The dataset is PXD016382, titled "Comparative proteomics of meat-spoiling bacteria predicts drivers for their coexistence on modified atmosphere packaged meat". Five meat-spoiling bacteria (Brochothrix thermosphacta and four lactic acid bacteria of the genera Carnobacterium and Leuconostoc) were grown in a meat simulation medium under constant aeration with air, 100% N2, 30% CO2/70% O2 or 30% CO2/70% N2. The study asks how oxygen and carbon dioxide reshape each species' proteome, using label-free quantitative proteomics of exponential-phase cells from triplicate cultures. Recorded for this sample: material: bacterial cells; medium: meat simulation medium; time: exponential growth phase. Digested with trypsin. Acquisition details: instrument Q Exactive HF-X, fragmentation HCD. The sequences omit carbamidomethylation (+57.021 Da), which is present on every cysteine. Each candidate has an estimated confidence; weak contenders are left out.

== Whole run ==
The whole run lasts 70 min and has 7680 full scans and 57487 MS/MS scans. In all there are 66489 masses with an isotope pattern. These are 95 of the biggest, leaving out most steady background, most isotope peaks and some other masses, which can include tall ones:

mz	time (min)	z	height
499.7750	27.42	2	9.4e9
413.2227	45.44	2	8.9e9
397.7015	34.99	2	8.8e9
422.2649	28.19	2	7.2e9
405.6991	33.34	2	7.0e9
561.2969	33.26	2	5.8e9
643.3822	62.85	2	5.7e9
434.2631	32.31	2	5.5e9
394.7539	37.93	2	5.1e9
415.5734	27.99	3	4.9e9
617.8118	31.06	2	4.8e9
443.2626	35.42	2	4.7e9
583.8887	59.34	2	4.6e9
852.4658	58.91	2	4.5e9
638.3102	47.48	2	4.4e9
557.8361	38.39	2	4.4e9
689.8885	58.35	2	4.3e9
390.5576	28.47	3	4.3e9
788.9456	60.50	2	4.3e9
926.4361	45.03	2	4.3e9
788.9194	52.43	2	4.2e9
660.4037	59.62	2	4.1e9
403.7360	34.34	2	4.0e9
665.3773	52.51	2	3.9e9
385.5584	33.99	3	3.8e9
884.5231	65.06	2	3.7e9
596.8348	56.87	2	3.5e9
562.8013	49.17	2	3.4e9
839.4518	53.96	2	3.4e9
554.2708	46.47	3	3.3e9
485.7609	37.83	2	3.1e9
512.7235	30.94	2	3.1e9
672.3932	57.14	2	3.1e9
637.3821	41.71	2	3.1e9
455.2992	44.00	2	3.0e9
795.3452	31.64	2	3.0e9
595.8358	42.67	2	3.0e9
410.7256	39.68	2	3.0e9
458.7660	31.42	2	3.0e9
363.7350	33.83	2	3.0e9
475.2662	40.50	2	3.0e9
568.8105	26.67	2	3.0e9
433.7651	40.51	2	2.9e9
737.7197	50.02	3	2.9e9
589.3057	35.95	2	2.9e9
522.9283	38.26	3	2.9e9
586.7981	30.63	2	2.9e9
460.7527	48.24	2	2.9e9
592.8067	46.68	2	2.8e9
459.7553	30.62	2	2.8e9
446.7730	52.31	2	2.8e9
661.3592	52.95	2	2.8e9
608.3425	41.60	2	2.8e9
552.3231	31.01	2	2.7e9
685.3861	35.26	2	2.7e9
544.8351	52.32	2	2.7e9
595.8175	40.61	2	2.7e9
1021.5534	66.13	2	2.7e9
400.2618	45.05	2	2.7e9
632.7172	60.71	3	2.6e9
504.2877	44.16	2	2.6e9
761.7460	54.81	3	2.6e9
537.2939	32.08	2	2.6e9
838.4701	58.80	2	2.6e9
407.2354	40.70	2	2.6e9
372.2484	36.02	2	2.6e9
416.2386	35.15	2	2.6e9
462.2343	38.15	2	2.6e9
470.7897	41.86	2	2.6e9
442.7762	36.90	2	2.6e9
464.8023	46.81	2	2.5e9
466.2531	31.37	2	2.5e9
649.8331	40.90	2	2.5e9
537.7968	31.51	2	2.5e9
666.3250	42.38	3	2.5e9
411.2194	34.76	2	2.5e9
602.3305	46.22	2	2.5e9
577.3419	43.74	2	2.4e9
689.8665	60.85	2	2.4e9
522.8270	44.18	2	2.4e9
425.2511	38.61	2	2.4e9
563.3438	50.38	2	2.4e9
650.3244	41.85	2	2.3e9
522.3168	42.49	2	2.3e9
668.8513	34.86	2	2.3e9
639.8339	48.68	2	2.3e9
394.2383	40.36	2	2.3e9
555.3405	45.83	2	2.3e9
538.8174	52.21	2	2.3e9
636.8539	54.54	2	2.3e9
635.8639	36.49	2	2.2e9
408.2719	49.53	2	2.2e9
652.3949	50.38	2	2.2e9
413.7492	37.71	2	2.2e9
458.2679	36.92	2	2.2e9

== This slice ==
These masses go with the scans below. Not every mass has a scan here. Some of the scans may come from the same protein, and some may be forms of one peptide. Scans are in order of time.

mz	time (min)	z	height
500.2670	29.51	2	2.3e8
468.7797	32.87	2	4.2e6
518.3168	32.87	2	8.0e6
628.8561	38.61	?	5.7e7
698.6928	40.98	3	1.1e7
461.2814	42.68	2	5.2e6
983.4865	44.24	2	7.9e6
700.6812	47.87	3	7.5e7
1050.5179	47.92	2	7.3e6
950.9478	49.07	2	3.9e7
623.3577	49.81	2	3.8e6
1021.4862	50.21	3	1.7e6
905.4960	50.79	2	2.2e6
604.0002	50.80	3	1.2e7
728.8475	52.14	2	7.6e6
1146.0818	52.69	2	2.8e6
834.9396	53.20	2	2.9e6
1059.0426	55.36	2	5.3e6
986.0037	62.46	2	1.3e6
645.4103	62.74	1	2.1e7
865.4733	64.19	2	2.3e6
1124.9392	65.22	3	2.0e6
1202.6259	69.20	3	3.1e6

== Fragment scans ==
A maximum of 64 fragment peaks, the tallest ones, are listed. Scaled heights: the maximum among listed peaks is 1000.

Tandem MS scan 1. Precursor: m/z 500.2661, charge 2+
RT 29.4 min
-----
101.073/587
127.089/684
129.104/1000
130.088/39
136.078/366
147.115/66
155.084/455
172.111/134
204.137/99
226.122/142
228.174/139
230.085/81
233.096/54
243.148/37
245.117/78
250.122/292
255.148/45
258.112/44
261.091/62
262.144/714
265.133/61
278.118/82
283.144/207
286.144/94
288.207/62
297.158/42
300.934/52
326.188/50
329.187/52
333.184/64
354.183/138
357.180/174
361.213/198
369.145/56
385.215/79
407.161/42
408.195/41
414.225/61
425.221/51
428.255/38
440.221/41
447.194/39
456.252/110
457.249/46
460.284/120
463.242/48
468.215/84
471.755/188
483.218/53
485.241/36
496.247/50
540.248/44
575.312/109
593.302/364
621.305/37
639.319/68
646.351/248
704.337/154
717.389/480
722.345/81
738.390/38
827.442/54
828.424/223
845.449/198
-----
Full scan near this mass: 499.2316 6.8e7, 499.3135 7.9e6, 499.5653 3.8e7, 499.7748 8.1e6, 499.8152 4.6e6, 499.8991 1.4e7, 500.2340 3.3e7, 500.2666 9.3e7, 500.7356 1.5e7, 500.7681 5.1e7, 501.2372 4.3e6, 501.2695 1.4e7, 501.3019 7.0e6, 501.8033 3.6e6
Top hit: no reliable match

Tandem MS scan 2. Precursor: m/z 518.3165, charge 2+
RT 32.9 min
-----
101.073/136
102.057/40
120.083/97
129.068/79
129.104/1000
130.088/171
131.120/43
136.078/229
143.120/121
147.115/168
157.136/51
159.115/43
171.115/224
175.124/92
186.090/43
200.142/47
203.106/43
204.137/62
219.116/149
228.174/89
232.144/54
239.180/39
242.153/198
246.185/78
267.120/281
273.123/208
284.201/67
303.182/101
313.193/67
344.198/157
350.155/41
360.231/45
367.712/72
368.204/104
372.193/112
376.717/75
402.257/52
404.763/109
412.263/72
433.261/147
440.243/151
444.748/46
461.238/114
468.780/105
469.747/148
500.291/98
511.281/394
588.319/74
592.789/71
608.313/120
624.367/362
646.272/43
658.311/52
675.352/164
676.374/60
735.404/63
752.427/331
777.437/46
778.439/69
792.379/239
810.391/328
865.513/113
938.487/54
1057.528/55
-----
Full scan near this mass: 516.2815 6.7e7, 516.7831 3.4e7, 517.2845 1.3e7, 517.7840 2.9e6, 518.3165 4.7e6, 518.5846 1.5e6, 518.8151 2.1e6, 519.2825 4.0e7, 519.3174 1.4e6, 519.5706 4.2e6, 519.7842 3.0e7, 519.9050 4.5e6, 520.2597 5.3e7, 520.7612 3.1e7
Top hit: VAIQIAHAGR [almost certain]
From: NADH:flavin oxidoreductase/NADH oxidase (yqjM, A0A1D2KKF0)
Matched peaks:
-----
101.073/136 (immonium Q)
102.057/40 (unknown)
120.083/97 (unknown)
129.068/79 (unknown)
129.104/1000 (unknown)
130.088/171 (unknown)
131.120/43 (unknown)
136.078/229 (unknown)
143.120/121 (a2)
147.115/168 (unknown)
157.136/51 (unknown)
159.115/43 (unknown)
171.115/224 (b2)
175.124/92 (y1)
186.090/43 (unknown)
200.142/47 (unknown)
203.106/43 (unknown)
204.137/62 (unknown)
219.116/149 (unknown)
228.174/89 (unknown)
232.144/54 (y2)
239.180/39 (unknown)
242.153/198 (unknown)
246.185/78 (unknown)
267.120/281 (unknown)
273.123/208 (unknown)
284.201/67 (b3)
303.182/101 (y3)
313.193/67 (internal AIQ)
344.198/157 (unknown)
350.155/41 (unknown)
360.231/45 (unknown)
367.712/72 (unknown)
368.204/104 (y7-NH3^2)
372.193/112 (unknown)
376.717/75 (y7^2)
402.257/52 (unknown)
404.763/109 (unknown)
412.263/72 (b4)
433.261/147 (y8^2)
440.243/151 (y4)
444.748/46 (unknown)
461.238/114 (unknown)
468.780/105 (y9^2)
469.747/148 (unknown)
500.291/98 (unknown)
511.281/394 (y5)
588.319/74 (unknown)
592.789/71 (unknown)
608.313/120 (unknown)
624.367/362 (y6)
646.272/43 (unknown)
658.311/52 (unknown)
675.352/164 (unknown)
676.374/60 (unknown)
735.404/63 (y7-NH3)
752.427/331 (y7)
777.437/46 (unknown)
778.439/69 (unknown)
792.379/239 (unknown)
810.391/328 (unknown)
865.513/113 (y8)
938.487/54 (unknown)
1057.528/55 (unknown)
-----

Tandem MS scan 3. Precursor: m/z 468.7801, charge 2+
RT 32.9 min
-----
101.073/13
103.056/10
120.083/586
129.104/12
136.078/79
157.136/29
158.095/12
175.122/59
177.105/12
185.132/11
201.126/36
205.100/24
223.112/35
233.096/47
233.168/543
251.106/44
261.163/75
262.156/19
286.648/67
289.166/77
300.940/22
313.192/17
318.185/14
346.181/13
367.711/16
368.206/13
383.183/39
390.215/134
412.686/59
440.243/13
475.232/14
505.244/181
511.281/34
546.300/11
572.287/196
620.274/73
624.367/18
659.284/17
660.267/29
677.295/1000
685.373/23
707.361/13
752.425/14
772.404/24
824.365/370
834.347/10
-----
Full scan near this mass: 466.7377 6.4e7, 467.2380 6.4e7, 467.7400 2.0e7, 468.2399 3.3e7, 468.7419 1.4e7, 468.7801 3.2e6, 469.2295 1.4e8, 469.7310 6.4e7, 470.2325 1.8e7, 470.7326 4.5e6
Relative to scan 2, this peptide measures about 99.07 Da lighter. The two peak together, so the shorter may have broken off the longer in the ion source. Recurring here: that scan's y1, y4, y5, y6 and y7. Shifted by that mass: scan 2's b3 to 185.132 (b2 here), b4 to 313.192 (b3 here).
Top hit: AIQIAHAGR [more likely than not]
From: NADH:flavin oxidoreductase/NADH oxidase (yqjM, A0A1D2KKF0), if the peptide is right
Matched peaks:
-----
101.073/13 (immonium Q)
103.056/10 (unknown)
120.083/586 (unknown)
129.104/12 (unknown)
136.078/79 (unknown)
157.136/29 (a2)
158.095/12 (y1-NH3)
175.122/59 (y1)
177.105/12 (unknown)
185.132/11 (b2)
201.126/36 (unknown)
205.100/24 (unknown)
223.112/35 (unknown)
233.096/47 (unknown)
233.168/543 (unknown)
251.106/44 (unknown)
261.163/75 (unknown)
262.156/19 (unknown)
286.648/67 (unknown)
289.166/77 (unknown)
300.940/22 (unknown)
313.192/17 (b3)
318.185/14 (unknown)
346.181/13 (unknown)
367.711/16 (unknown)
368.206/13 (y7-NH3^2)
383.183/39 (unknown)
390.215/134 (unknown)
412.686/59 (unknown)
440.243/13 (y4)
475.232/14 (unknown)
505.244/181 (unknown)
511.281/34 (y5)
546.300/11 (unknown)
572.287/196 (unknown)
620.274/73 (unknown)
624.367/18 (y6)
659.284/17 (unknown)
660.267/29 (unknown)
677.295/1000 (unknown)
685.373/23 (unknown)
707.361/13 (unknown)
752.425/14 (y7)
772.404/24 (unknown)
824.365/370 (unknown)
834.347/10 (unknown)
-----

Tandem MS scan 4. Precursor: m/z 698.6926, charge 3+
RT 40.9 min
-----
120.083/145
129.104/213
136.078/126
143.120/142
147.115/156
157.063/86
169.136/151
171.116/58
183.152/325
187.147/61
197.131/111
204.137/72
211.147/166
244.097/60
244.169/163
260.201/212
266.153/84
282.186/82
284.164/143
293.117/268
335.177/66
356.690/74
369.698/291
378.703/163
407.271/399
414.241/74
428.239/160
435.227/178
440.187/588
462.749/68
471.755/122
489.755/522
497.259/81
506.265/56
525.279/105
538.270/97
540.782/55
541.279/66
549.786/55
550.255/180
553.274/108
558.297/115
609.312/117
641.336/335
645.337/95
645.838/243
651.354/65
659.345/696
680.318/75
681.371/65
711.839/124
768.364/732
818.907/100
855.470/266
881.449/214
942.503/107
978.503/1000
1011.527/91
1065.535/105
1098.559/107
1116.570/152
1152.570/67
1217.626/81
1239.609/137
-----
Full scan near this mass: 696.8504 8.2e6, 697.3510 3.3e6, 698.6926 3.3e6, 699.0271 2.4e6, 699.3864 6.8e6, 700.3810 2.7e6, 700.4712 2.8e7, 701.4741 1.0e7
Top hit: KATDAATPVSSSPIAFDSNSK [almost certain]
From: NADH:flavin oxidoreductase/NADH oxidase (yqjM, A0A1D2KKF0)
Matched peaks:
-----
120.083/145 (immonium F)
129.104/213 (y1-H2O)
136.078/126 (unknown)
143.120/142 (unknown)
147.115/156 (y1)
157.063/86 (unknown)
169.136/151 (internal PV-CO)
171.116/58 (unknown)
183.152/325 (internal PI-CO)
187.147/61 (unknown)
197.131/111 (internal PV)
204.137/72 (unknown)
211.147/166 (internal PI)
244.097/60 (unknown)
244.169/163 (unknown)
260.201/212 (unknown)
266.153/84 (unknown)
282.186/82 (internal PIA)
284.164/143 (b3-NH3)
293.117/268 (unknown)
335.177/66 (unknown)
356.690/74 (unknown)
369.698/291 (b8-H2O^2)
378.703/163 (b8^2)
407.271/399 (unknown)
414.241/74 (unknown)
428.239/160 (b9^2)
435.227/178 (y4)
440.187/588 (unknown)
462.749/68 (b10-H2O^2)
471.755/122 (b10^2)
489.755/522 (y9^2)
497.259/81 (unknown)
506.265/56 (b11-H2O^2)
525.279/105 (unknown)
538.270/97 (unknown)
540.782/55 (unknown)
541.279/66 (unknown)
549.786/55 (b12-H2O^2)
550.255/180 (y5)
553.274/108 (unknown)
558.297/115 (b6)
609.312/117 (unknown)
641.336/335 (b7-H2O)
645.337/95 (unknown)
645.838/243 (unknown)
651.354/65 (unknown)
659.345/696 (b7)
680.318/75 (unknown)
681.371/65 (unknown)
711.839/124 (unknown)
768.364/732 (y7)
818.907/100 (unknown)
855.470/266 (b9)
881.449/214 (y8)
942.503/107 (b10)
978.503/1000 (y9)
1011.527/91 (b11-H2O)
1065.535/105 (y10)
1098.559/107 (b12-H2O)
1116.570/152 (b12)
1152.570/67 (y11)
1217.626/81 (unknown)
1239.609/137 (y12)
-----

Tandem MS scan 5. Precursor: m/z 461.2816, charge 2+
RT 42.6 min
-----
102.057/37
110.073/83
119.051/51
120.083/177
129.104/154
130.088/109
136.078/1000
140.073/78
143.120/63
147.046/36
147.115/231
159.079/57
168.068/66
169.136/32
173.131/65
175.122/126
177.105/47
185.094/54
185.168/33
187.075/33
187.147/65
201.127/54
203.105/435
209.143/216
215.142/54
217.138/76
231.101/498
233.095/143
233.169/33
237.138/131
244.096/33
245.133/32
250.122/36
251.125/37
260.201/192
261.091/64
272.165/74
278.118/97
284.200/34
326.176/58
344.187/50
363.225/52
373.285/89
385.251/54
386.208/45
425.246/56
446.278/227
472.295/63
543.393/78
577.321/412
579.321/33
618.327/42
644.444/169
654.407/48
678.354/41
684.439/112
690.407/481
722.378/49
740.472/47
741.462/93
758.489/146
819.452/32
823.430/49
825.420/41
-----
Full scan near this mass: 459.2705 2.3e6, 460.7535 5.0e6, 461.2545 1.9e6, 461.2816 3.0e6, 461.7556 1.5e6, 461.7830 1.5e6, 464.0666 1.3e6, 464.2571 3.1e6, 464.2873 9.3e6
Top hit: YNTGIILK [almost certain]
From: Transcription antiterminator BglG (licT, A0A1D2KEQ0)
Matched peaks:
-----
102.057/37 (unknown)
110.073/83 (unknown)
119.051/51 (unknown)
120.083/177 (unknown)
129.104/154 (y1-H2O)
130.088/109 (y1-NH3)
136.078/1000 (immonium Y)
140.073/78 (unknown)
143.120/63 (unknown)
147.046/36 (unknown)
147.115/231 (y1)
159.079/57 (unknown)
168.068/66 (unknown)
169.136/32 (unknown)
173.131/65 (unknown)
175.122/126 (unknown)
177.105/47 (unknown)
185.094/54 (unknown)
185.168/33 (unknown)
187.075/33 (unknown)
187.147/65 (unknown)
201.127/54 (unknown)
203.105/435 (unknown)
209.143/216 (unknown)
215.142/54 (unknown)
217.138/76 (unknown)
231.101/498 (unknown)
233.095/143 (unknown)
233.169/33 (unknown)
237.138/131 (unknown)
244.096/33 (unknown)
245.133/32 (unknown)
250.122/36 (a2)
251.125/37 (unknown)
260.201/192 (y2)
261.091/64 (b2-NH3)
272.165/74 (internal TGI)
278.118/97 (b2)
284.200/34 (internal GII)
326.176/58 (unknown)
344.187/50 (unknown)
363.225/52 (unknown)
373.285/89 (y3)
385.251/54 (internal TGII)
386.208/45 (internal NTGI)
425.246/56 (unknown)
446.278/227 (unknown)
472.295/63 (unknown)
543.393/78 (y5)
577.321/412 (unknown)
579.321/33 (unknown)
618.327/42 (unknown)
644.444/169 (y6)
654.407/48 (unknown)
678.354/41 (unknown)
684.439/112 (unknown)
690.407/481 (unknown)
722.378/49 (unknown)
740.472/47 (y7-H2O)
741.462/93 (y7-NH3)
758.489/146 (y7)
819.452/32 (unknown)
823.430/49 (unknown)
825.420/41 (unknown)
-----

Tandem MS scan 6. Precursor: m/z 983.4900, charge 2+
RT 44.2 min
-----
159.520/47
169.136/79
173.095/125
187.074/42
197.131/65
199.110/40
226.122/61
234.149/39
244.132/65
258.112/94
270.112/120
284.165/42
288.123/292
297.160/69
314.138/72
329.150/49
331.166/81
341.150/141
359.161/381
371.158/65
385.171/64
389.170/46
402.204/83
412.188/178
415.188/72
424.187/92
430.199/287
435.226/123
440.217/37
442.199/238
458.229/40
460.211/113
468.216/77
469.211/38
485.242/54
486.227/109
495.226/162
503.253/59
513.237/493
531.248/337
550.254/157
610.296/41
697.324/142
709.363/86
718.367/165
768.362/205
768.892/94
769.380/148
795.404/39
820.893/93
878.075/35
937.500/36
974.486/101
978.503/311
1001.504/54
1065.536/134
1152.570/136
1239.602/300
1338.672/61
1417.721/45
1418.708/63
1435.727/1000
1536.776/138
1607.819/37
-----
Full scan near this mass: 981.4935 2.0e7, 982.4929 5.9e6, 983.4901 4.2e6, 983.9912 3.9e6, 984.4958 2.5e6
Relative to scan 4, the neutral mass is about 128.09 Da lighter. Recurring here: that scan's y4, y5, y7, y9, y10, y11 and y12. Shifted by that mass: scan 4's b6 to 430.199 (b5 here), b7 to 531.248 (b6 here).
Top hit: ATDAATPVSSSPIAFDSNSK [almost certain]
From: NADH:flavin oxidoreductase/NADH oxidase (yqjM, A0A1D2KKF0)
Matched peaks:
-----
159.520/47 (unknown)
169.136/79 (internal PV-CO)
173.095/125 (b2)
187.074/42 (internal DA)
197.131/65 (internal PV)
199.110/40 (internal TP)
226.122/61 (internal AAT-H2O)
234.149/39 (y2)
244.132/65 (internal AAT)
258.112/94 (internal DAA)
270.112/120 (b3-H2O)
284.165/42 (internal PVS)
288.123/292 (b3)
297.160/69 (unknown)
314.138/72 (unknown)
329.150/49 (unknown)
331.166/81 (y3-NH3)
341.150/141 (b4-H2O)
359.161/381 (b4)
371.158/65 (unknown)
385.171/64 (unknown)
389.170/46 (unknown)
402.204/83 (a5)
412.188/178 (b5-H2O)
415.188/72 (unknown)
424.187/92 (unknown)
430.199/287 (b5)
435.226/123 (y4)
440.217/37 (unknown)
442.199/238 (unknown)
458.229/40 (internal PVSSS)
460.211/113 (unknown)
468.216/77 (unknown)
469.211/38 (unknown)
485.242/54 (unknown)
486.227/109 (unknown)
495.226/162 (unknown)
503.253/59 (a6)
513.237/493 (b6-H2O)
531.248/337 (b6)
550.254/157 (y5)
610.296/41 (b7-H2O)
697.324/142 (y6)
709.363/86 (b8-H2O)
718.367/165 (y14^2)
768.362/205 (y7)
768.892/94 (y15^2)
769.380/148 (unknown)
795.404/39 (y16-H2O^2)
820.893/93 (unknown)
878.075/35 (unknown)
937.500/36 (unknown)
974.486/101 (parent-H2O^2)
978.503/311 (y9)
1001.504/54 (unknown)
1065.536/134 (y10)
1152.570/136 (y11)
1239.602/300 (y12)
1338.672/61 (y13)
1417.721/45 (y14-H2O)
1418.708/63 (y14-NH3)
1435.727/1000 (y14)
1536.776/138 (y15)
1607.819/37 (y16)
-----

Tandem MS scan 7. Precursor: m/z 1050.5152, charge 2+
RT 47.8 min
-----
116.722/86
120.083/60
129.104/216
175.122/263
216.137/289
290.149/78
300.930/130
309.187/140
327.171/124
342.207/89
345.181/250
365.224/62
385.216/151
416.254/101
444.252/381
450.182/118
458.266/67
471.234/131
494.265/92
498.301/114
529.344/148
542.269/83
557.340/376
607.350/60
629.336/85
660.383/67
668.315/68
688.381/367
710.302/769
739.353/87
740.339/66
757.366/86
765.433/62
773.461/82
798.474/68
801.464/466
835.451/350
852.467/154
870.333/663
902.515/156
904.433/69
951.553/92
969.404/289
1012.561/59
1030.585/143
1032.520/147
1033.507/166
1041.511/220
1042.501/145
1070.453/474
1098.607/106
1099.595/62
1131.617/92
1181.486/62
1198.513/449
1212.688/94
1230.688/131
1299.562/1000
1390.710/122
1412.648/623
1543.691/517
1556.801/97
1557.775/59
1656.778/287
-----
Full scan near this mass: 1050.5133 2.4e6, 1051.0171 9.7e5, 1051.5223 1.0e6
Top hit: SKEVLMLTQTVCPYCDR [almost certain]
From: Glutaredoxin (BTBSAS_140013, A0A1D2K7X3)
Matched peaks:
-----
116.722/86 (unknown)
120.083/60 (unknown)
129.104/216 (unknown)
175.122/263 (y1)
216.137/289 (b2)
290.149/78 (y2)
300.930/130 (unknown)
309.187/140 (unknown)
327.171/124 (b3-H2O)
342.207/89 (internal EVL)
345.181/250 (b3)
365.224/62 (unknown)
385.216/151 (unknown)
416.254/101 (a4)
444.252/381 (b4)
450.182/118 (y3)
458.266/67 (unknown)
471.234/131 (unknown)
494.265/92 (unknown)
498.301/114 (unknown)
529.344/148 (a5)
542.269/83 (unknown)
557.340/376 (b5)
607.350/60 (unknown)
629.336/85 (unknown)
660.383/67 (a6)
668.315/68 (unknown)
688.381/367 (b6)
710.302/769 (y5)
739.353/87 (unknown)
740.339/66 (unknown)
757.366/86 (unknown)
765.433/62 (unknown)
773.461/82 (unknown)
798.474/68 (unknown)
801.464/466 (b7)
835.451/350 (unknown)
852.467/154 (unknown)
870.333/663 (y6)
902.515/156 (b8)
904.433/69 (unknown)
951.553/92 (unknown)
969.404/289 (y7)
1012.561/59 (b9-H2O)
1030.585/143 (unknown)
1032.520/147 (unknown)
1033.507/166 (unknown)
1041.511/220 (parent-H2O^2)
1042.501/145 (unknown)
1070.453/474 (y8)
1098.607/106 (unknown)
1099.595/62 (unknown)
1131.617/92 (b10)
1181.486/62 (y9-NH3)
1198.513/449 (y9)
1212.688/94 (b11-H2O)
1230.688/131 (b11)
1299.562/1000 (y10)
1390.710/122 (unknown)
1412.648/623 (y11)
1543.691/517 (y12)
1556.801/97 (unknown)
1557.775/59 (unknown)
1656.778/287 (y13)
-----

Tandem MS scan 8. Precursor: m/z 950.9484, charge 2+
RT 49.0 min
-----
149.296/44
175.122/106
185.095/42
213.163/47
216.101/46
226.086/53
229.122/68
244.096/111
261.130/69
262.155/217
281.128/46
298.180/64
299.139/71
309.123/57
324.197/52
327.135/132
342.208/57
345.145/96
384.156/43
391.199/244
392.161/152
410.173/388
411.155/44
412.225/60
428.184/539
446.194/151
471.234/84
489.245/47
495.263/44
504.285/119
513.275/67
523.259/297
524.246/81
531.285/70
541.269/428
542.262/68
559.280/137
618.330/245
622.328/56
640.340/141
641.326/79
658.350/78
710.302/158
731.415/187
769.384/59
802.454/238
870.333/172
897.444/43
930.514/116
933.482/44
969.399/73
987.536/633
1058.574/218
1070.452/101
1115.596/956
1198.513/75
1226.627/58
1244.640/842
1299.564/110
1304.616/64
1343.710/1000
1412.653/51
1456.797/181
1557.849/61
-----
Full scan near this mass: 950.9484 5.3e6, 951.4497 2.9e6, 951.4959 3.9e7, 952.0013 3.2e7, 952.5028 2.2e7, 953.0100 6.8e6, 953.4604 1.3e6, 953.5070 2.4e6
Against scan 7, the neutral mass is about 199.13 Da lighter. The peaks in common include scan 7's y1, y5, y6, y7, y8, y9, y10 and y11. Moved by the same mass: that scan's b6 to 489.245 (b4 here).
Top hit: EVLM(+15.99)LTQTVCPYCDR [highly likely]
From: Glutaredoxin (BTBSAS_140013, A0A1D2K7X3)
Matched peaks:
-----
149.296/44 (unknown)
175.122/106 (y1)
185.095/42 (unknown)
213.163/47 (unknown)
216.101/46 (unknown)
226.086/53 (unknown)
229.122/68 (b2)
244.096/111 (unknown)
261.130/69 (unknown)
262.155/217 (unknown)
281.128/46 (unknown)
298.180/64 (unknown)
299.139/71 (unknown)
309.123/57 (unknown)
324.197/52 (b3-H2O)
327.135/132 (unknown)
342.208/57 (b3)
345.145/96 (unknown)
384.156/43 (unknown)
391.199/244 (unknown)
392.161/152 (unknown)
410.173/388 (unknown)
411.155/44 (unknown)
412.225/60 (unknown)
428.184/539 (unknown)
446.194/151 (unknown)
471.234/84 (b4-H2O)
489.245/47 (b4)
495.263/44 (unknown)
504.285/119 (unknown)
513.275/67 (unknown)
523.259/297 (unknown)
524.246/81 (unknown)
531.285/70 (unknown)
541.269/428 (unknown)
542.262/68 (unknown)
559.280/137 (unknown)
618.330/245 (unknown)
622.328/56 (unknown)
640.340/141 (unknown)
641.326/79 (unknown)
658.350/78 (unknown)
710.302/158 (y5)
731.415/187 (unknown)
769.384/59 (unknown)
802.454/238 (unknown)
870.333/172 (y6)
897.444/43 (unknown)
930.514/116 (unknown)
933.482/44 (unknown)
969.399/73 (y7)
987.536/633 (unknown)
1058.574/218 (unknown)
1070.452/101 (y8)
1115.596/956 (unknown)
1198.513/75 (y9)
1226.627/58 (unknown)
1244.640/842 (unknown)
1299.564/110 (y10)
1304.616/64 (unknown)
1343.710/1000 (unknown)
1412.653/51 (y11)
1456.797/181 (unknown)
1557.849/61 (unknown)
-----

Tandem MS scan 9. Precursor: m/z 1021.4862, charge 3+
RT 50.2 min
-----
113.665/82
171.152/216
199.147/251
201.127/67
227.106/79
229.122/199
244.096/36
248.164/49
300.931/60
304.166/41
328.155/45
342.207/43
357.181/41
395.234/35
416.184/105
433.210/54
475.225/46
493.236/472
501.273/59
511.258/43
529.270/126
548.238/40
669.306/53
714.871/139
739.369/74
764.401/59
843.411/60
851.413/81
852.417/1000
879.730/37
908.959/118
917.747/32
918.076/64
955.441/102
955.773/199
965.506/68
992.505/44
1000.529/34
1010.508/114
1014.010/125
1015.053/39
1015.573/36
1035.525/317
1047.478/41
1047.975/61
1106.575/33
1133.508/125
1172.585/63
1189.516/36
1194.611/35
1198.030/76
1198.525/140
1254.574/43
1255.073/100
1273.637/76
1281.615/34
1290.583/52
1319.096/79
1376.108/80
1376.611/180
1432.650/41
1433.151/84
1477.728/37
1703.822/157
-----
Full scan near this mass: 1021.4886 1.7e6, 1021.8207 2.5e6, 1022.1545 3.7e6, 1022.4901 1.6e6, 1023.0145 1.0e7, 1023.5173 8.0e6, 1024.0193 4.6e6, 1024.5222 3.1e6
Top hit: no reliable match

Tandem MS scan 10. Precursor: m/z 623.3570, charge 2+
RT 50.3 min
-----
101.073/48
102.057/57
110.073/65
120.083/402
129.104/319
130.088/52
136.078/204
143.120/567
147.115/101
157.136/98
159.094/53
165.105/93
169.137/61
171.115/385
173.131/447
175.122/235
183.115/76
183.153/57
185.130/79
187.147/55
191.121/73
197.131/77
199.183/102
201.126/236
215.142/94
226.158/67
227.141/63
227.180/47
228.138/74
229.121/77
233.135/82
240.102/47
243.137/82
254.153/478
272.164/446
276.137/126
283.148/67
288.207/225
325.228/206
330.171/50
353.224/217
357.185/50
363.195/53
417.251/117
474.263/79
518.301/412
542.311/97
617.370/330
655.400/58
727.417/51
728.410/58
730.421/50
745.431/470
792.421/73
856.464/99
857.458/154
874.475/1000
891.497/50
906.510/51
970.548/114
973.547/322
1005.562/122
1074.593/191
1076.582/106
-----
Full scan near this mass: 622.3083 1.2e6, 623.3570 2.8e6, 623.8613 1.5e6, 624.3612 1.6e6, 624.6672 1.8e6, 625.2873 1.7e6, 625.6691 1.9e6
Top hit: GLTVEQVTELR via the M+1 peak [highly likely]
From: Large ribosomal subunit protein uL10 (rplJ, A0A1D2L463)
Matched peaks:
-----
101.073/48 (immonium Q)
102.057/57 (immonium E)
110.073/65 (unknown)
120.083/402 (unknown)
129.104/319 (unknown)
130.088/52 (unknown)
136.078/204 (unknown)
143.120/567 (a2)
147.115/101 (unknown)
157.136/98 (unknown)
159.094/53 (unknown)
165.105/93 (unknown)
169.137/61 (unknown)
171.115/385 (b2)
173.131/447 (internal TV-CO)
175.122/235 (y1)
183.115/76 (internal TV-H2O)
183.153/57 (unknown)
185.130/79 (unknown)
187.147/55 (internal LT-CO)
191.121/73 (unknown)
197.131/77 (internal LT-H2O)
199.183/102 (unknown)
201.126/236 (internal TV)
215.142/94 (internal LT)
226.158/67 (unknown)
227.141/63 (unknown)
227.180/47 (unknown)
228.138/74 (internal QV)
229.121/77 (internal VE)
233.135/82 (unknown)
240.102/47 (unknown)
243.137/82 (internal EL)
254.153/478 (b3-H2O)
272.164/446 (b3)
276.137/126 (unknown)
283.148/67 (unknown)
288.207/225 (y2)
325.228/206 (unknown)
330.171/50 (internal TVE)
353.224/217 (b4-H2O)
357.185/50 (internal VEQ)
363.195/53 (unknown)
417.251/117 (y3)
474.263/79 (unknown)
518.301/412 (y4)
542.311/97 (unknown)
617.370/330 (y5)
655.400/58 (unknown)
727.417/51 (y6-H2O)
728.410/58 (y6-NH3)
730.421/50 (unknown)
745.431/470 (y6)
792.421/73 (unknown)
856.464/99 (y7-H2O)
857.458/154 (unknown)
874.475/1000 (y7)
891.497/50 (unknown)
906.510/51 (unknown)
970.548/114 (unknown)
973.547/322 (y8)
1005.562/122 (unknown)
1074.593/191 (y9)
1076.582/106 (unknown)
-----

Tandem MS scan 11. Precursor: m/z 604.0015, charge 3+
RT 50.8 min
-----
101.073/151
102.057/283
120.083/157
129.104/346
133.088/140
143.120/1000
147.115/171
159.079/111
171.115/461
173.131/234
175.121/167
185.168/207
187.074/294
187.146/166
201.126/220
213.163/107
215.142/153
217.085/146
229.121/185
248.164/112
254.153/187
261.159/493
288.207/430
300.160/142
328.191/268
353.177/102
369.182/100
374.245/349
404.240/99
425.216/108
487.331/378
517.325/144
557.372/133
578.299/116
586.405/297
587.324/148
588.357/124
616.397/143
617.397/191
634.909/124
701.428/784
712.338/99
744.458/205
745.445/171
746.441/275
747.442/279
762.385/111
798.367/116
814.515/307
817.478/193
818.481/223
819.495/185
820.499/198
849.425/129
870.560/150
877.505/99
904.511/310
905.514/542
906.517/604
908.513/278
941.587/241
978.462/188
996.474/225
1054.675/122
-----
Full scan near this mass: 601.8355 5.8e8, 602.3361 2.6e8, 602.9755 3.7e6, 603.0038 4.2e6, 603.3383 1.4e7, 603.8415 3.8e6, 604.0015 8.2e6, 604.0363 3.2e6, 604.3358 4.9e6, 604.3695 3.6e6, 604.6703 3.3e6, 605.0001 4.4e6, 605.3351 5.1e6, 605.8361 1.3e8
Top hit: TPHELTTSEIDVLINK [highly likely]
From: NADH:flavin oxidoreductase/NADH oxidase (yqjM, A0A1D2KKF0)
Matched peaks:
-----
101.073/151 (unknown)
102.057/283 (immonium E)
120.083/157 (unknown)
129.104/346 (y1-H2O)
133.088/140 (unknown)
143.120/1000 (unknown)
147.115/171 (y1)
159.079/111 (unknown)
171.115/461 (a2)
173.131/234 (unknown)
175.121/167 (unknown)
185.168/207 (unknown)
187.074/294 (unknown)
187.146/166 (unknown)
201.126/220 (unknown)
213.163/107 (unknown)
215.142/153 (unknown)
217.085/146 (unknown)
229.121/185 (unknown)
248.164/112 (unknown)
254.153/187 (unknown)
261.159/493 (y2)
288.207/430 (unknown)
300.160/142 (unknown)
328.191/268 (internal IDV)
353.177/102 (unknown)
369.182/100 (unknown)
374.245/349 (y3)
404.240/99 (unknown)
425.216/108 (b8-H2O^2)
487.331/378 (y4)
517.325/144 (unknown)
557.372/133 (unknown)
578.299/116 (b5)
586.405/297 (y5)
587.324/148 (unknown)
588.357/124 (unknown)
616.397/143 (unknown)
617.397/191 (unknown)
634.909/124 (unknown)
701.428/784 (y6)
712.338/99 (unknown)
744.458/205 (unknown)
745.445/171 (unknown)
746.441/275 (unknown)
747.442/279 (unknown)
762.385/111 (b7-H2O)
798.367/116 (unknown)
814.515/307 (y7)
817.478/193 (unknown)
818.481/223 (unknown)
819.495/185 (unknown)
820.499/198 (unknown)
849.425/129 (b8-H2O)
870.560/150 (unknown)
877.505/99 (unknown)
904.511/310 (unknown)
905.514/542 (unknown)
906.517/604 (unknown)
908.513/278 (unknown)
941.587/241 (unknown)
978.462/188 (b9-H2O)
996.474/225 (b9)
1054.675/122 (unknown)
-----
Probable second peptide in the scan: AVEELTLIAGQKPVITK (3+, m/z 604.04): y2 248.164, b3 300.160, y5 557.372, y9 941.587, y10 1054.675

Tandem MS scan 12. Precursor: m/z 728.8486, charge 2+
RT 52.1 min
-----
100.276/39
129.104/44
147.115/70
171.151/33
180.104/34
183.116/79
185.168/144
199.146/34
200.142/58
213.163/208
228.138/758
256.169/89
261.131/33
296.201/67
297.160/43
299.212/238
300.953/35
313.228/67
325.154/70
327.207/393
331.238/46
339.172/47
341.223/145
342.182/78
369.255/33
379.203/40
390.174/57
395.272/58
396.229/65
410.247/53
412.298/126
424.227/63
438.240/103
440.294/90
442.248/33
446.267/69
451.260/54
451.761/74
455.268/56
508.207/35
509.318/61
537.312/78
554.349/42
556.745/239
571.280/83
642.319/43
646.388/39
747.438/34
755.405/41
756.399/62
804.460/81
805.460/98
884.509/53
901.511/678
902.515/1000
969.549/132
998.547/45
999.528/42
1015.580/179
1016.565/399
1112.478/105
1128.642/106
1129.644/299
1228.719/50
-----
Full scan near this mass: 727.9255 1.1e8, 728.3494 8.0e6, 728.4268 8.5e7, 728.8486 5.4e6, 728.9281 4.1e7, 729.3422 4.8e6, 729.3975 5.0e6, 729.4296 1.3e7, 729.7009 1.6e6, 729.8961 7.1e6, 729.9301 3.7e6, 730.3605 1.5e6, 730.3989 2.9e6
Top hit: not identified

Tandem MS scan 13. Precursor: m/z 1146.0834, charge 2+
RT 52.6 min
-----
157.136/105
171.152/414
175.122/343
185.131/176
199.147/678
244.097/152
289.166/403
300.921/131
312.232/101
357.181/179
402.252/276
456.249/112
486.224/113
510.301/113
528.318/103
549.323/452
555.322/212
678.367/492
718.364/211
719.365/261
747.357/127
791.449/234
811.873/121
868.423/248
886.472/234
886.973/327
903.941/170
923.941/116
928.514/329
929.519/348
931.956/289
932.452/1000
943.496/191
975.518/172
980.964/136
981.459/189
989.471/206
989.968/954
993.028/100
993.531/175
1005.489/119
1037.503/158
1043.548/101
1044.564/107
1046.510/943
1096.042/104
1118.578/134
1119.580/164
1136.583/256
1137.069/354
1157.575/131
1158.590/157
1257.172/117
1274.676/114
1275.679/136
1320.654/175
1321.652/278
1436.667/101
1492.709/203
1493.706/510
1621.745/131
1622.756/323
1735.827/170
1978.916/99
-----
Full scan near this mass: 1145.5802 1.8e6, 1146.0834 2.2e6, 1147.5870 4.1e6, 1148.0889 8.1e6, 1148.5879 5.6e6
Top hit: VVLNGALEGDYN(+0.98)DHIEFINR via the M+2 peak [about even] / VVLN(+0.98)GALEGDYNDHIEFINR via the M+2 peak [about even]
From: Glutaredoxin (BTBSAS_140013, A0A1D2K7X3)
Matched peaks (first sequence):
-----
157.136/105 (unknown)
171.152/414 (a2)
175.122/343 (y1)
185.131/176 (unknown)
199.147/678 (b2)
244.097/152 (unknown)
289.166/403 (y2)
300.921/131 (unknown)
312.232/101 (b3)
357.181/179 (unknown)
402.252/276 (y3)
456.249/112 (unknown)
486.224/113 (unknown)
510.301/113 (unknown)
528.318/103 (unknown)
549.323/452 (y4)
555.322/212 (unknown)
678.367/492 (y5)
718.364/211 (unknown)
719.365/261 (unknown)
747.357/127 (unknown)
791.449/234 (y6)
811.873/121 (y13^2)
868.423/248 (unknown)
886.472/234 (unknown)
886.973/327 (unknown)
903.941/170 (unknown)
923.941/116 (unknown)
928.514/329 (y7)
929.519/348 (y7 isotope)
931.956/289 (unknown)
932.452/1000 (y16^2)
943.496/191 (unknown)
975.518/172 (unknown)
980.964/136 (unknown)
981.459/189 (unknown)
989.471/206 (y17^2)
989.968/954 (y17^2 isotope)
993.028/100 (unknown)
993.531/175 (unknown)
1005.489/119 (unknown)
1037.503/158 (y18-NH3^2)
1043.548/101 (y8)
1044.564/107 (unknown)
1046.510/943 (unknown)
1096.042/104 (unknown)
1118.578/134 (unknown)
1119.580/164 (unknown)
1136.583/256 (unknown)
1137.069/354 (unknown)
1157.575/131 (unknown)
1158.590/157 (unknown)
1257.172/117 (unknown)
1274.676/114 (unknown)
1275.679/136 (unknown)
1320.654/175 (unknown)
1321.652/278 (unknown)
1436.667/101 (y11)
1492.709/203 (unknown)
1493.706/510 (unknown)
1621.745/131 (unknown)
1622.756/323 (unknown)
1735.827/170 (y14)
1978.916/99 (unknown)
-----

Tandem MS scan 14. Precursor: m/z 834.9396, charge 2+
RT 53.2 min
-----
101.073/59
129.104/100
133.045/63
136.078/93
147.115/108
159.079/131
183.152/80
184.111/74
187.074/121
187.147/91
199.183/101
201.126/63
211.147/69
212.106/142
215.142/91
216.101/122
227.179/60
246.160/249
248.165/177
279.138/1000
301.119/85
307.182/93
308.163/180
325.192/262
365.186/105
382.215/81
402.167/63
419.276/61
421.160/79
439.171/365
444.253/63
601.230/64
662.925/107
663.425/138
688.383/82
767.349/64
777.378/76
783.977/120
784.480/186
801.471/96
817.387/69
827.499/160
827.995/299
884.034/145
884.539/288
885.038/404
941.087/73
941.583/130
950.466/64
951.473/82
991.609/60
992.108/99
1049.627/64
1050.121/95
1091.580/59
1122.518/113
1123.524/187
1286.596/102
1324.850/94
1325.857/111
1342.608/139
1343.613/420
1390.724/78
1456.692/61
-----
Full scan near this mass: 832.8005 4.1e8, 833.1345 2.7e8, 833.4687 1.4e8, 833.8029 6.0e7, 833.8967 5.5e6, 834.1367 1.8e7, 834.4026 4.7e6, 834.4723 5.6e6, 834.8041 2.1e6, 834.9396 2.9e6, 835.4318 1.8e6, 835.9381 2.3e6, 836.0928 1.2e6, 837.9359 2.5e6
Compared with scan 7, the neutral mass is about 431.15 Da lighter. Recurring here: that scan's b4, b6 and b7. Shifted by that mass: scan 7's y6 to 439.171 (y3 here), y9 to 767.349 (y6 here).
Top hit: SKEVLMLTQTVCPY [more likely than not]
From: Glutaredoxin (BTBSAS_140013, A0A1D2K7X3), if the peptide is right
Matched peaks:
-----
101.073/59 (immonium Q)
129.104/100 (unknown)
133.045/63 (immonium C(cam))
136.078/93 (immonium Y)
147.115/108 (unknown)
159.079/131 (unknown)
183.152/80 (unknown)
184.111/74 (unknown)
187.074/121 (unknown)
187.147/91 (unknown)
199.183/101 (unknown)
201.126/63 (unknown)
211.147/69 (unknown)
212.106/142 (unknown)
215.142/91 (unknown)
216.101/122 (unknown)
227.179/60 (unknown)
246.160/249 (unknown)
248.165/177 (unknown)
279.138/1000 (y2)
301.119/85 (unknown)
307.182/93 (unknown)
308.163/180 (unknown)
325.192/262 (unknown)
365.186/105 (unknown)
382.215/81 (unknown)
402.167/63 (unknown)
419.276/61 (unknown)
421.160/79 (y3-H2O)
439.171/365 (y3)
444.253/63 (b4)
601.230/64 (unknown)
662.925/107 (unknown)
663.425/138 (unknown)
688.383/82 (b6)
767.349/64 (y6)
777.378/76 (unknown)
783.977/120 (unknown)
784.480/186 (unknown)
801.471/96 (b7)
817.387/69 (unknown)
827.499/160 (unknown)
827.995/299 (unknown)
884.034/145 (unknown)
884.539/288 (unknown)
885.038/404 (unknown)
941.087/73 (unknown)
941.583/130 (unknown)
950.466/64 (unknown)
951.473/82 (unknown)
991.609/60 (unknown)
992.108/99 (unknown)
1049.627/64 (unknown)
1050.121/95 (unknown)
1091.580/59 (unknown)
1122.518/113 (unknown)
1123.524/187 (unknown)
1286.596/102 (unknown)
1324.850/94 (unknown)
1325.857/111 (unknown)
1342.608/139 (unknown)
1343.613/420 (unknown)
1390.724/78 (b12)
1456.692/61 (unknown)
-----

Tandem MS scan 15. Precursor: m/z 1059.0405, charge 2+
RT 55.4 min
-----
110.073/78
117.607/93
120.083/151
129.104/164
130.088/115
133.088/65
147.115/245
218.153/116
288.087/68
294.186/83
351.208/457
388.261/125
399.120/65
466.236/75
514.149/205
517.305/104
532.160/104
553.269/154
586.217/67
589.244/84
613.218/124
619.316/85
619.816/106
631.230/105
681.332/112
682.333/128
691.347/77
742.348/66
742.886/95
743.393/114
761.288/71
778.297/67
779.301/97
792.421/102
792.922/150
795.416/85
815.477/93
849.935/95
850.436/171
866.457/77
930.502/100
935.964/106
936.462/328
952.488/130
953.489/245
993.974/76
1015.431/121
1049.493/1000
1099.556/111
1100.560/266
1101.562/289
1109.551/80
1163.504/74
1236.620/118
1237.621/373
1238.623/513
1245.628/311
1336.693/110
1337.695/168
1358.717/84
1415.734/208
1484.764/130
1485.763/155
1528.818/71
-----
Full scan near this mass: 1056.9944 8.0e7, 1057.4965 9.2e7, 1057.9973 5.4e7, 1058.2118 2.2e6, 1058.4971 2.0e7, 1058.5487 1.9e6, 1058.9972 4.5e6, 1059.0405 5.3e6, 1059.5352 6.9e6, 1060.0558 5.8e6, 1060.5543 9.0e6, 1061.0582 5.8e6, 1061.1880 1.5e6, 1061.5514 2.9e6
Top hit: ISNNCLGLWEDGQIEGIAK [almost certain]
From: NADH:flavin oxidoreductase/NADH oxidase (yqjM, A0A1D2KKF0)
Matched peaks:
-----
110.073/78 (unknown)
117.607/93 (unknown)
120.083/151 (unknown)
129.104/164 (y1-H2O)
130.088/115 (y1-NH3)
133.088/65 (unknown)
147.115/245 (y1)
218.153/116 (y2)
288.087/68 (unknown)
294.186/83 (unknown)
351.208/457 (unknown)
388.261/125 (y4)
399.120/65 (unknown)
466.236/75 (unknown)
514.149/205 (unknown)
517.305/104 (y5)
532.160/104 (unknown)
553.269/154 (unknown)
586.217/67 (unknown)
589.244/84 (b5)
613.218/124 (unknown)
619.316/85 (unknown)
619.816/106 (unknown)
631.230/105 (unknown)
681.332/112 (unknown)
682.333/128 (unknown)
691.347/77 (unknown)
742.348/66 (unknown)
742.886/95 (unknown)
743.393/114 (unknown)
761.288/71 (unknown)
778.297/67 (unknown)
779.301/97 (unknown)
792.421/102 (unknown)
792.922/150 (unknown)
795.416/85 (unknown)
815.477/93 (y8)
849.935/95 (unknown)
850.436/171 (unknown)
866.457/77 (unknown)
930.502/100 (y9)
935.964/106 (unknown)
936.462/328 (unknown)
952.488/130 (unknown)
953.489/245 (unknown)
993.974/76 (y18-NH3^2)
1015.431/121 (unknown)
1049.493/1000 (unknown)
1099.556/111 (unknown)
1100.560/266 (unknown)
1101.562/289 (unknown)
1109.551/80 (unknown)
1163.504/74 (unknown)
1236.620/118 (unknown)
1237.621/373 (unknown)
1238.623/513 (unknown)
1245.628/311 (y11)
1336.693/110 (unknown)
1337.695/168 (unknown)
1358.717/84 (y12)
1415.734/208 (y13)
1484.764/130 (unknown)
1485.763/155 (unknown)
1528.818/71 (y14)
-----

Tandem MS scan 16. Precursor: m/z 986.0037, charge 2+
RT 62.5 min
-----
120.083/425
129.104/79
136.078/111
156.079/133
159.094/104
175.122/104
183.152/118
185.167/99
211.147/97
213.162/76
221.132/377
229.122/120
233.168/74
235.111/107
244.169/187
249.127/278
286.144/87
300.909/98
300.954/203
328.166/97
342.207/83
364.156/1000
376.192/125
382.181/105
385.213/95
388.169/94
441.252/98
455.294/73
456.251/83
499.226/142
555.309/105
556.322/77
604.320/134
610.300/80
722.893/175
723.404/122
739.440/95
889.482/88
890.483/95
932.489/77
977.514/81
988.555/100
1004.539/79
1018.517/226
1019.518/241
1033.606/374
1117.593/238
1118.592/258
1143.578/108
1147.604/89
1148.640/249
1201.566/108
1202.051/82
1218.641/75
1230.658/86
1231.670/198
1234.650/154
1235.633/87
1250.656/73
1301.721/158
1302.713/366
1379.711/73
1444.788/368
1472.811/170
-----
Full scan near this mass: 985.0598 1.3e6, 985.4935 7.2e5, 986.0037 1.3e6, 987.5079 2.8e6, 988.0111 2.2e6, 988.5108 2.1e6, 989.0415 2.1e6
Top hit: TFDYPLSSTELLYLTAH [almost certain]
From: Transcription antiterminator BglG (licT, A0A1D2KEQ0)
Matched peaks:
-----
120.083/425 (immonium F)
129.104/79 (unknown)
136.078/111 (immonium Y)
156.079/133 (y1)
159.094/104 (unknown)
175.122/104 (unknown)
183.152/118 (unknown)
185.167/99 (unknown)
211.147/97 (unknown)
213.162/76 (unknown)
221.132/377 (a2)
229.122/120 (unknown)
233.168/74 (unknown)
235.111/107 (unknown)
244.169/187 (unknown)
249.127/278 (b2)
286.144/87 (unknown)
300.909/98 (unknown)
300.954/203 (unknown)
328.166/97 (y3)
342.207/83 (unknown)
364.156/1000 (b3)
376.192/125 (unknown)
382.181/105 (unknown)
385.213/95 (internal PLSS)
388.169/94 (unknown)
441.252/98 (y4)
455.294/73 (unknown)
456.251/83 (unknown)
499.226/142 (unknown)
555.309/105 (unknown)
556.322/77 (unknown)
604.320/134 (y5)
610.300/80 (unknown)
722.893/175 (y13^2)
723.404/122 (unknown)
739.440/95 (unknown)
889.482/88 (unknown)
890.483/95 (unknown)
932.489/77 (unknown)
977.514/81 (unknown)
988.555/100 (unknown)
1004.539/79 (unknown)
1018.517/226 (unknown)
1019.518/241 (unknown)
1033.606/374 (unknown)
1117.593/238 (unknown)
1118.592/258 (unknown)
1143.578/108 (unknown)
1147.604/89 (unknown)
1148.640/249 (unknown)
1201.566/108 (unknown)
1202.051/82 (unknown)
1218.641/75 (unknown)
1230.658/86 (unknown)
1231.670/198 (unknown)
1234.650/154 (y11)
1235.633/87 (unknown)
1250.656/73 (unknown)
1301.721/158 (unknown)
1302.713/366 (unknown)
1379.711/73 (unknown)
1444.788/368 (y13)
1472.811/170 (unknown)
-----

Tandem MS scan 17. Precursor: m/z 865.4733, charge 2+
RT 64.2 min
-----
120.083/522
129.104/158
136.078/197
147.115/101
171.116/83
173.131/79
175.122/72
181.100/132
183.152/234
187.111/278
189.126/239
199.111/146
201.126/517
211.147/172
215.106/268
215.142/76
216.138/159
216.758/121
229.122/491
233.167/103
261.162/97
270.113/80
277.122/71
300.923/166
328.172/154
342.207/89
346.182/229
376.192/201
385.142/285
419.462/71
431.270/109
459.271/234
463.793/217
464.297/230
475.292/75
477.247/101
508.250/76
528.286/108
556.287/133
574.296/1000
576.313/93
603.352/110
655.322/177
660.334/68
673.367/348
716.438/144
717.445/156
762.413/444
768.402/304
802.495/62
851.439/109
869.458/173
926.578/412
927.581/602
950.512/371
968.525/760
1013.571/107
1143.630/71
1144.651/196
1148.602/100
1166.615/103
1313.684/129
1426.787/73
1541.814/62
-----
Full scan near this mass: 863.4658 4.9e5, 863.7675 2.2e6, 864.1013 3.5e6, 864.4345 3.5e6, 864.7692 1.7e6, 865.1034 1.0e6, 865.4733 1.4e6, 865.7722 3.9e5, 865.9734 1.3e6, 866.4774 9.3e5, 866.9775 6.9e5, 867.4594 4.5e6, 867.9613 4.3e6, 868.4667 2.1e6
Top hit: SKYEFLTVPTFIDVA [almost certain]
From: Glutaredoxin (BTBSAS_140013, A0A1D2K7X3)
Matched peaks:
-----
120.083/522 (immonium F)
129.104/158 (unknown)
136.078/197 (immonium Y)
147.115/101 (unknown)
171.116/83 (y2-H2O)
173.131/79 (unknown)
175.122/72 (unknown)
181.100/132 (unknown)
183.152/234 (unknown)
187.111/278 (unknown)
189.126/239 (y2)
199.111/146 (b2-NH3)
201.126/517 (unknown)
211.147/172 (unknown)
215.106/268 (unknown)
215.142/76 (unknown)
216.138/159 (b2)
216.758/121 (unknown)
229.122/491 (unknown)
233.167/103 (unknown)
261.162/97 (unknown)
270.113/80 (unknown)
277.122/71 (unknown)
300.923/166 (unknown)
328.172/154 (internal PTF-H2O)
342.207/89 (unknown)
346.182/229 (internal PTF)
376.192/201 (internal FID)
385.142/285 (unknown)
419.462/71 (unknown)
431.270/109 (unknown)
459.271/234 (internal PTFI)
463.793/217 (unknown)
464.297/230 (unknown)
475.292/75 (unknown)
477.247/101 (unknown)
508.250/76 (b4)
528.286/108 (unknown)
556.287/133 (unknown)
574.296/1000 (internal PTFID)
576.313/93 (unknown)
603.352/110 (unknown)
655.322/177 (b5)
660.334/68 (unknown)
673.367/348 (internal PTFIDV)
716.438/144 (unknown)
717.445/156 (unknown)
762.413/444 (y7)
768.402/304 (b6)
802.495/62 (unknown)
851.439/109 (b7-H2O)
869.458/173 (b7)
926.578/412 (unknown)
927.581/602 (unknown)
950.512/371 (b8-H2O)
968.525/760 (b8)
1013.571/107 (unknown)
1143.630/71 (unknown)
1144.651/196 (unknown)
1148.602/100 (b10-H2O)
1166.615/103 (b10)
1313.684/129 (b11)
1426.787/73 (b12)
1541.814/62 (b13)
-----

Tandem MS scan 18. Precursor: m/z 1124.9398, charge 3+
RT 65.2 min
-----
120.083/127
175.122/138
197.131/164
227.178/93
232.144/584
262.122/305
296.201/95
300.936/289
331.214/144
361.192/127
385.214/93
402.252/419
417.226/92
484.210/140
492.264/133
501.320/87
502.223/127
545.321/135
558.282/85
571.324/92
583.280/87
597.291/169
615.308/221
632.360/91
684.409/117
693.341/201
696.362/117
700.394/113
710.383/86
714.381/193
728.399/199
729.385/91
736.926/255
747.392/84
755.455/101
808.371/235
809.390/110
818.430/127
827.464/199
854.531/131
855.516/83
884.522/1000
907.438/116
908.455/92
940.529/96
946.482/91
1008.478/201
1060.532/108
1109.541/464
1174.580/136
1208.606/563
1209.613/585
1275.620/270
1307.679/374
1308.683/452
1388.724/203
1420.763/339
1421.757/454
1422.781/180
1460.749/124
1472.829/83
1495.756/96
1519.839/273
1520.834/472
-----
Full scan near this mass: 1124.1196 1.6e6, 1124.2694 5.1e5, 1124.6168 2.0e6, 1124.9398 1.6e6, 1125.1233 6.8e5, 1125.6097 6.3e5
Top hit: FNVPIIAVGNLSDAALSNSVITNNQADMVAVGR via the M+2 peak [highly likely]
From: NADH:flavin oxidoreductase/NADH oxidase (yqjM, A0A1D2KKF0)
Matched peaks:
-----
120.083/127 (immonium F)
175.122/138 (y1)
197.131/164 (unknown)
227.178/93 (unknown)
232.144/584 (y2)
262.122/305 (b2)
296.201/95 (unknown)
300.936/289 (unknown)
331.214/144 (y3)
361.192/127 (b3)
385.214/93 (unknown)
402.252/419 (y4)
417.226/92 (unknown)
484.210/140 (unknown)
492.264/133 (unknown)
501.320/87 (y5)
502.223/127 (unknown)
545.321/135 (unknown)
558.282/85 (unknown)
571.324/92 (b5)
583.280/87 (unknown)
597.291/169 (unknown)
615.308/221 (unknown)
632.360/91 (y6)
684.409/117 (b6)
693.341/201 (unknown)
696.362/117 (unknown)
700.394/113 (unknown)
710.383/86 (unknown)
714.381/193 (unknown)
728.399/199 (unknown)
729.385/91 (y7-H2O)
736.926/255 (unknown)
747.392/84 (y7)
755.455/101 (b7)
808.371/235 (unknown)
809.390/110 (unknown)
818.430/127 (y8)
827.464/199 (unknown)
854.531/131 (b8)
855.516/83 (unknown)
884.522/1000 (unknown)
907.438/116 (unknown)
908.455/92 (unknown)
940.529/96 (unknown)
946.482/91 (y9)
1008.478/201 (unknown)
1060.532/108 (y10)
1109.541/464 (unknown)
1174.580/136 (y11)
1208.606/563 (unknown)
1209.613/585 (unknown)
1275.620/270 (y12)
1307.679/374 (unknown)
1308.683/452 (y26^2)
1388.724/203 (y13)
1420.763/339 (unknown)
1421.757/454 (unknown)
1422.781/180 (unknown)
1460.749/124 (unknown)
1472.829/83 (unknown)
1495.756/96 (unknown)
1519.839/273 (unknown)
1520.834/472 (unknown)
-----

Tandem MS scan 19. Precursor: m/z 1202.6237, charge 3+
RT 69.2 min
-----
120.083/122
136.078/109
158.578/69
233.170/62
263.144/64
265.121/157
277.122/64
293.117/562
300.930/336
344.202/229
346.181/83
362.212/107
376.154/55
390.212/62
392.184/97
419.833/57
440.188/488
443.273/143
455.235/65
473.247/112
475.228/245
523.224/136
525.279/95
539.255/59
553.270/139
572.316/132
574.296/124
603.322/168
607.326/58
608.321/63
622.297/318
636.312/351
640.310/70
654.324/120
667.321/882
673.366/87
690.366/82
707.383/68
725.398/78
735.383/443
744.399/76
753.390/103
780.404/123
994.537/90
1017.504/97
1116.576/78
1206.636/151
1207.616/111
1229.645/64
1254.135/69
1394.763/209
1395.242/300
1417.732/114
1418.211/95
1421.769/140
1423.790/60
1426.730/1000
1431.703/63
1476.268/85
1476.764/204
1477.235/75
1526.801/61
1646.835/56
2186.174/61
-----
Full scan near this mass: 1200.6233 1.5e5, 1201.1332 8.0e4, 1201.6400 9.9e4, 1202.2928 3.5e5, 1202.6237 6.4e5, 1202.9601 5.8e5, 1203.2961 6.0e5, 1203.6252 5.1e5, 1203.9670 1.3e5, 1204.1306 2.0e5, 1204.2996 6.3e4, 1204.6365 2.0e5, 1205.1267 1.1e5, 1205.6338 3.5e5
Top hit: YEFLTVPTFIDVASGEVLSDSKPDTIIPFM(+15.99)EK via the M+1 peak [highly likely]
From: Glutaredoxin (BTBSAS_140013, A0A1D2K7X3)
Matched peaks:
-----
120.083/122 (immonium F)
136.078/109 (immonium Y)
158.578/69 (unknown)
233.170/62 (unknown)
263.144/64 (unknown)
265.121/157 (a2)
277.122/64 (y4-NH3^2)
293.117/562 (b2)
300.930/336 (unknown)
344.202/229 (internal FLT-H2O)
346.181/83 (internal PTF)
362.212/107 (internal FLT)
376.154/55 (unknown)
390.212/62 (unknown)
392.184/97 (unknown)
419.833/57 (unknown)
440.188/488 (b3)
443.273/143 (unknown)
455.235/65 (unknown)
473.247/112 (unknown)
475.228/245 (unknown)
523.224/136 (unknown)
525.279/95 (a4)
539.255/59 (unknown)
553.270/139 (b4)
572.316/132 (unknown)
574.296/124 (internal PTFID)
603.322/168 (y5-CH4SO)
607.326/58 (unknown)
608.321/63 (unknown)
622.297/318 (unknown)
636.312/351 (b5-H2O)
640.310/70 (unknown)
654.324/120 (b5)
667.321/882 (y5)
673.366/87 (internal PTFIDV)
690.366/82 (unknown)
707.383/68 (unknown)
725.398/78 (a6)
735.383/443 (b6-H2O)
744.399/76 (unknown)
753.390/103 (b6)
780.404/123 (y6)
994.537/90 (y8)
1017.504/97 (unknown)
1116.576/78 (unknown)
1206.636/151 (y10)
1207.616/111 (unknown)
1229.645/64 (unknown)
1254.135/69 (y23^2)
1394.763/209 (unknown)
1395.242/300 (unknown)
1417.732/114 (y26-H2O^2)
1418.211/95 (y26-NH3^2)
1421.769/140 (y12)
1423.790/60 (unknown)
1426.730/1000 (y26^2)
1431.703/63 (unknown)
1476.268/85 (y27^2)
1476.764/204 (y27^2 isotope)
1477.235/75 (unknown)
1526.801/61 (y28^2)
1646.835/56 (unknown)
2186.174/61 (unknown)
-----

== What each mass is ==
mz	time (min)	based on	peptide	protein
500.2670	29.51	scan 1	unassigned	-
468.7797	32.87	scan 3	AIQIAHAGR (uncertain)	yqjM, if the peptide is right
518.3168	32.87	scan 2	VAIQIAHAGR	yqjM
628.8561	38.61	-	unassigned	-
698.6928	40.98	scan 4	KATDAATPVSSSPIAFDSNSK	yqjM
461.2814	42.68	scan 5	YNTGIILK	licT
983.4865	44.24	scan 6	ATDAATPVSSSPIAFDSNSK	yqjM
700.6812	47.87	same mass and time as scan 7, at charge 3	SKEVLMLTQTVCPYCDR	Glutaredoxin (A0A1D2K7X3)
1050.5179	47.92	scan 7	SKEVLMLTQTVCPYCDR	Glutaredoxin (A0A1D2K7X3)
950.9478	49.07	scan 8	EVLM(+15.99)LTQTVCPYCDR	Glutaredoxin (A0A1D2K7X3)
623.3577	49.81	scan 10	GLTVEQVTELR via the M+1 peak	rplJ
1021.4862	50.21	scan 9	unassigned	-
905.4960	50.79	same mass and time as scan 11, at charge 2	TPHELTTSEIDVLINK	yqjM
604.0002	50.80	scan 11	TPHELTTSEIDVLINK	yqjM
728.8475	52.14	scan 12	unassigned	-
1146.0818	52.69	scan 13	VVLNGALEGDYN(+0.98)DHIEFINR via the M+2 peak (uncertain)	Glutaredoxin (A0A1D2K7X3)
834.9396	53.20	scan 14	SKEVLMLTQTVCPY (uncertain)	Glutaredoxin (A0A1D2K7X3), if the peptide is right
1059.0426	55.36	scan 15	ISNNCLGLWEDGQIEGIAK	yqjM
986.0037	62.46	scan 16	TFDYPLSSTELLYLTAH	licT
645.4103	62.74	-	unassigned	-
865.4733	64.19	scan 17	SKYEFLTVPTFIDVA	Glutaredoxin (A0A1D2K7X3)
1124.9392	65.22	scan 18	FNVPIIAVGNLSDAALSNSVITNNQADMVAVGR via the M+2 peak	yqjM
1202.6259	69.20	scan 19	YEFLTVPTFIDVASGEVLSDSKPDTIIPFM(+15.99)EK via the M+1 peak	Glutaredoxin (A0A1D2K7X3)

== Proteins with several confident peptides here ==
- Scans 2, 4, 6, 11, 15 and 18: 6 peptides of NADH:flavin oxidoreductase/NADH oxidase (yqjM, A0A1D2KKF0). These scans cover residues 69-87, 99-145 and 279-311 of its 346 residues. Scan 3 may belong here too.
- Scans 5 and 16: 2 peptides of Transcription antiterminator BglG (licT, A0A1D2KEQ0). These scans cover residues 108-115 and 253-269 of its 277 residues.
- Scans 7, 8, 13, 17 and 19: 5 peptides of Glutaredoxin (BTBSAS_140013, A0A1D2K7X3). These scans cover residues 2-18, 21-40 and 52-85 of its 89 residues. Scan 14 may belong here too.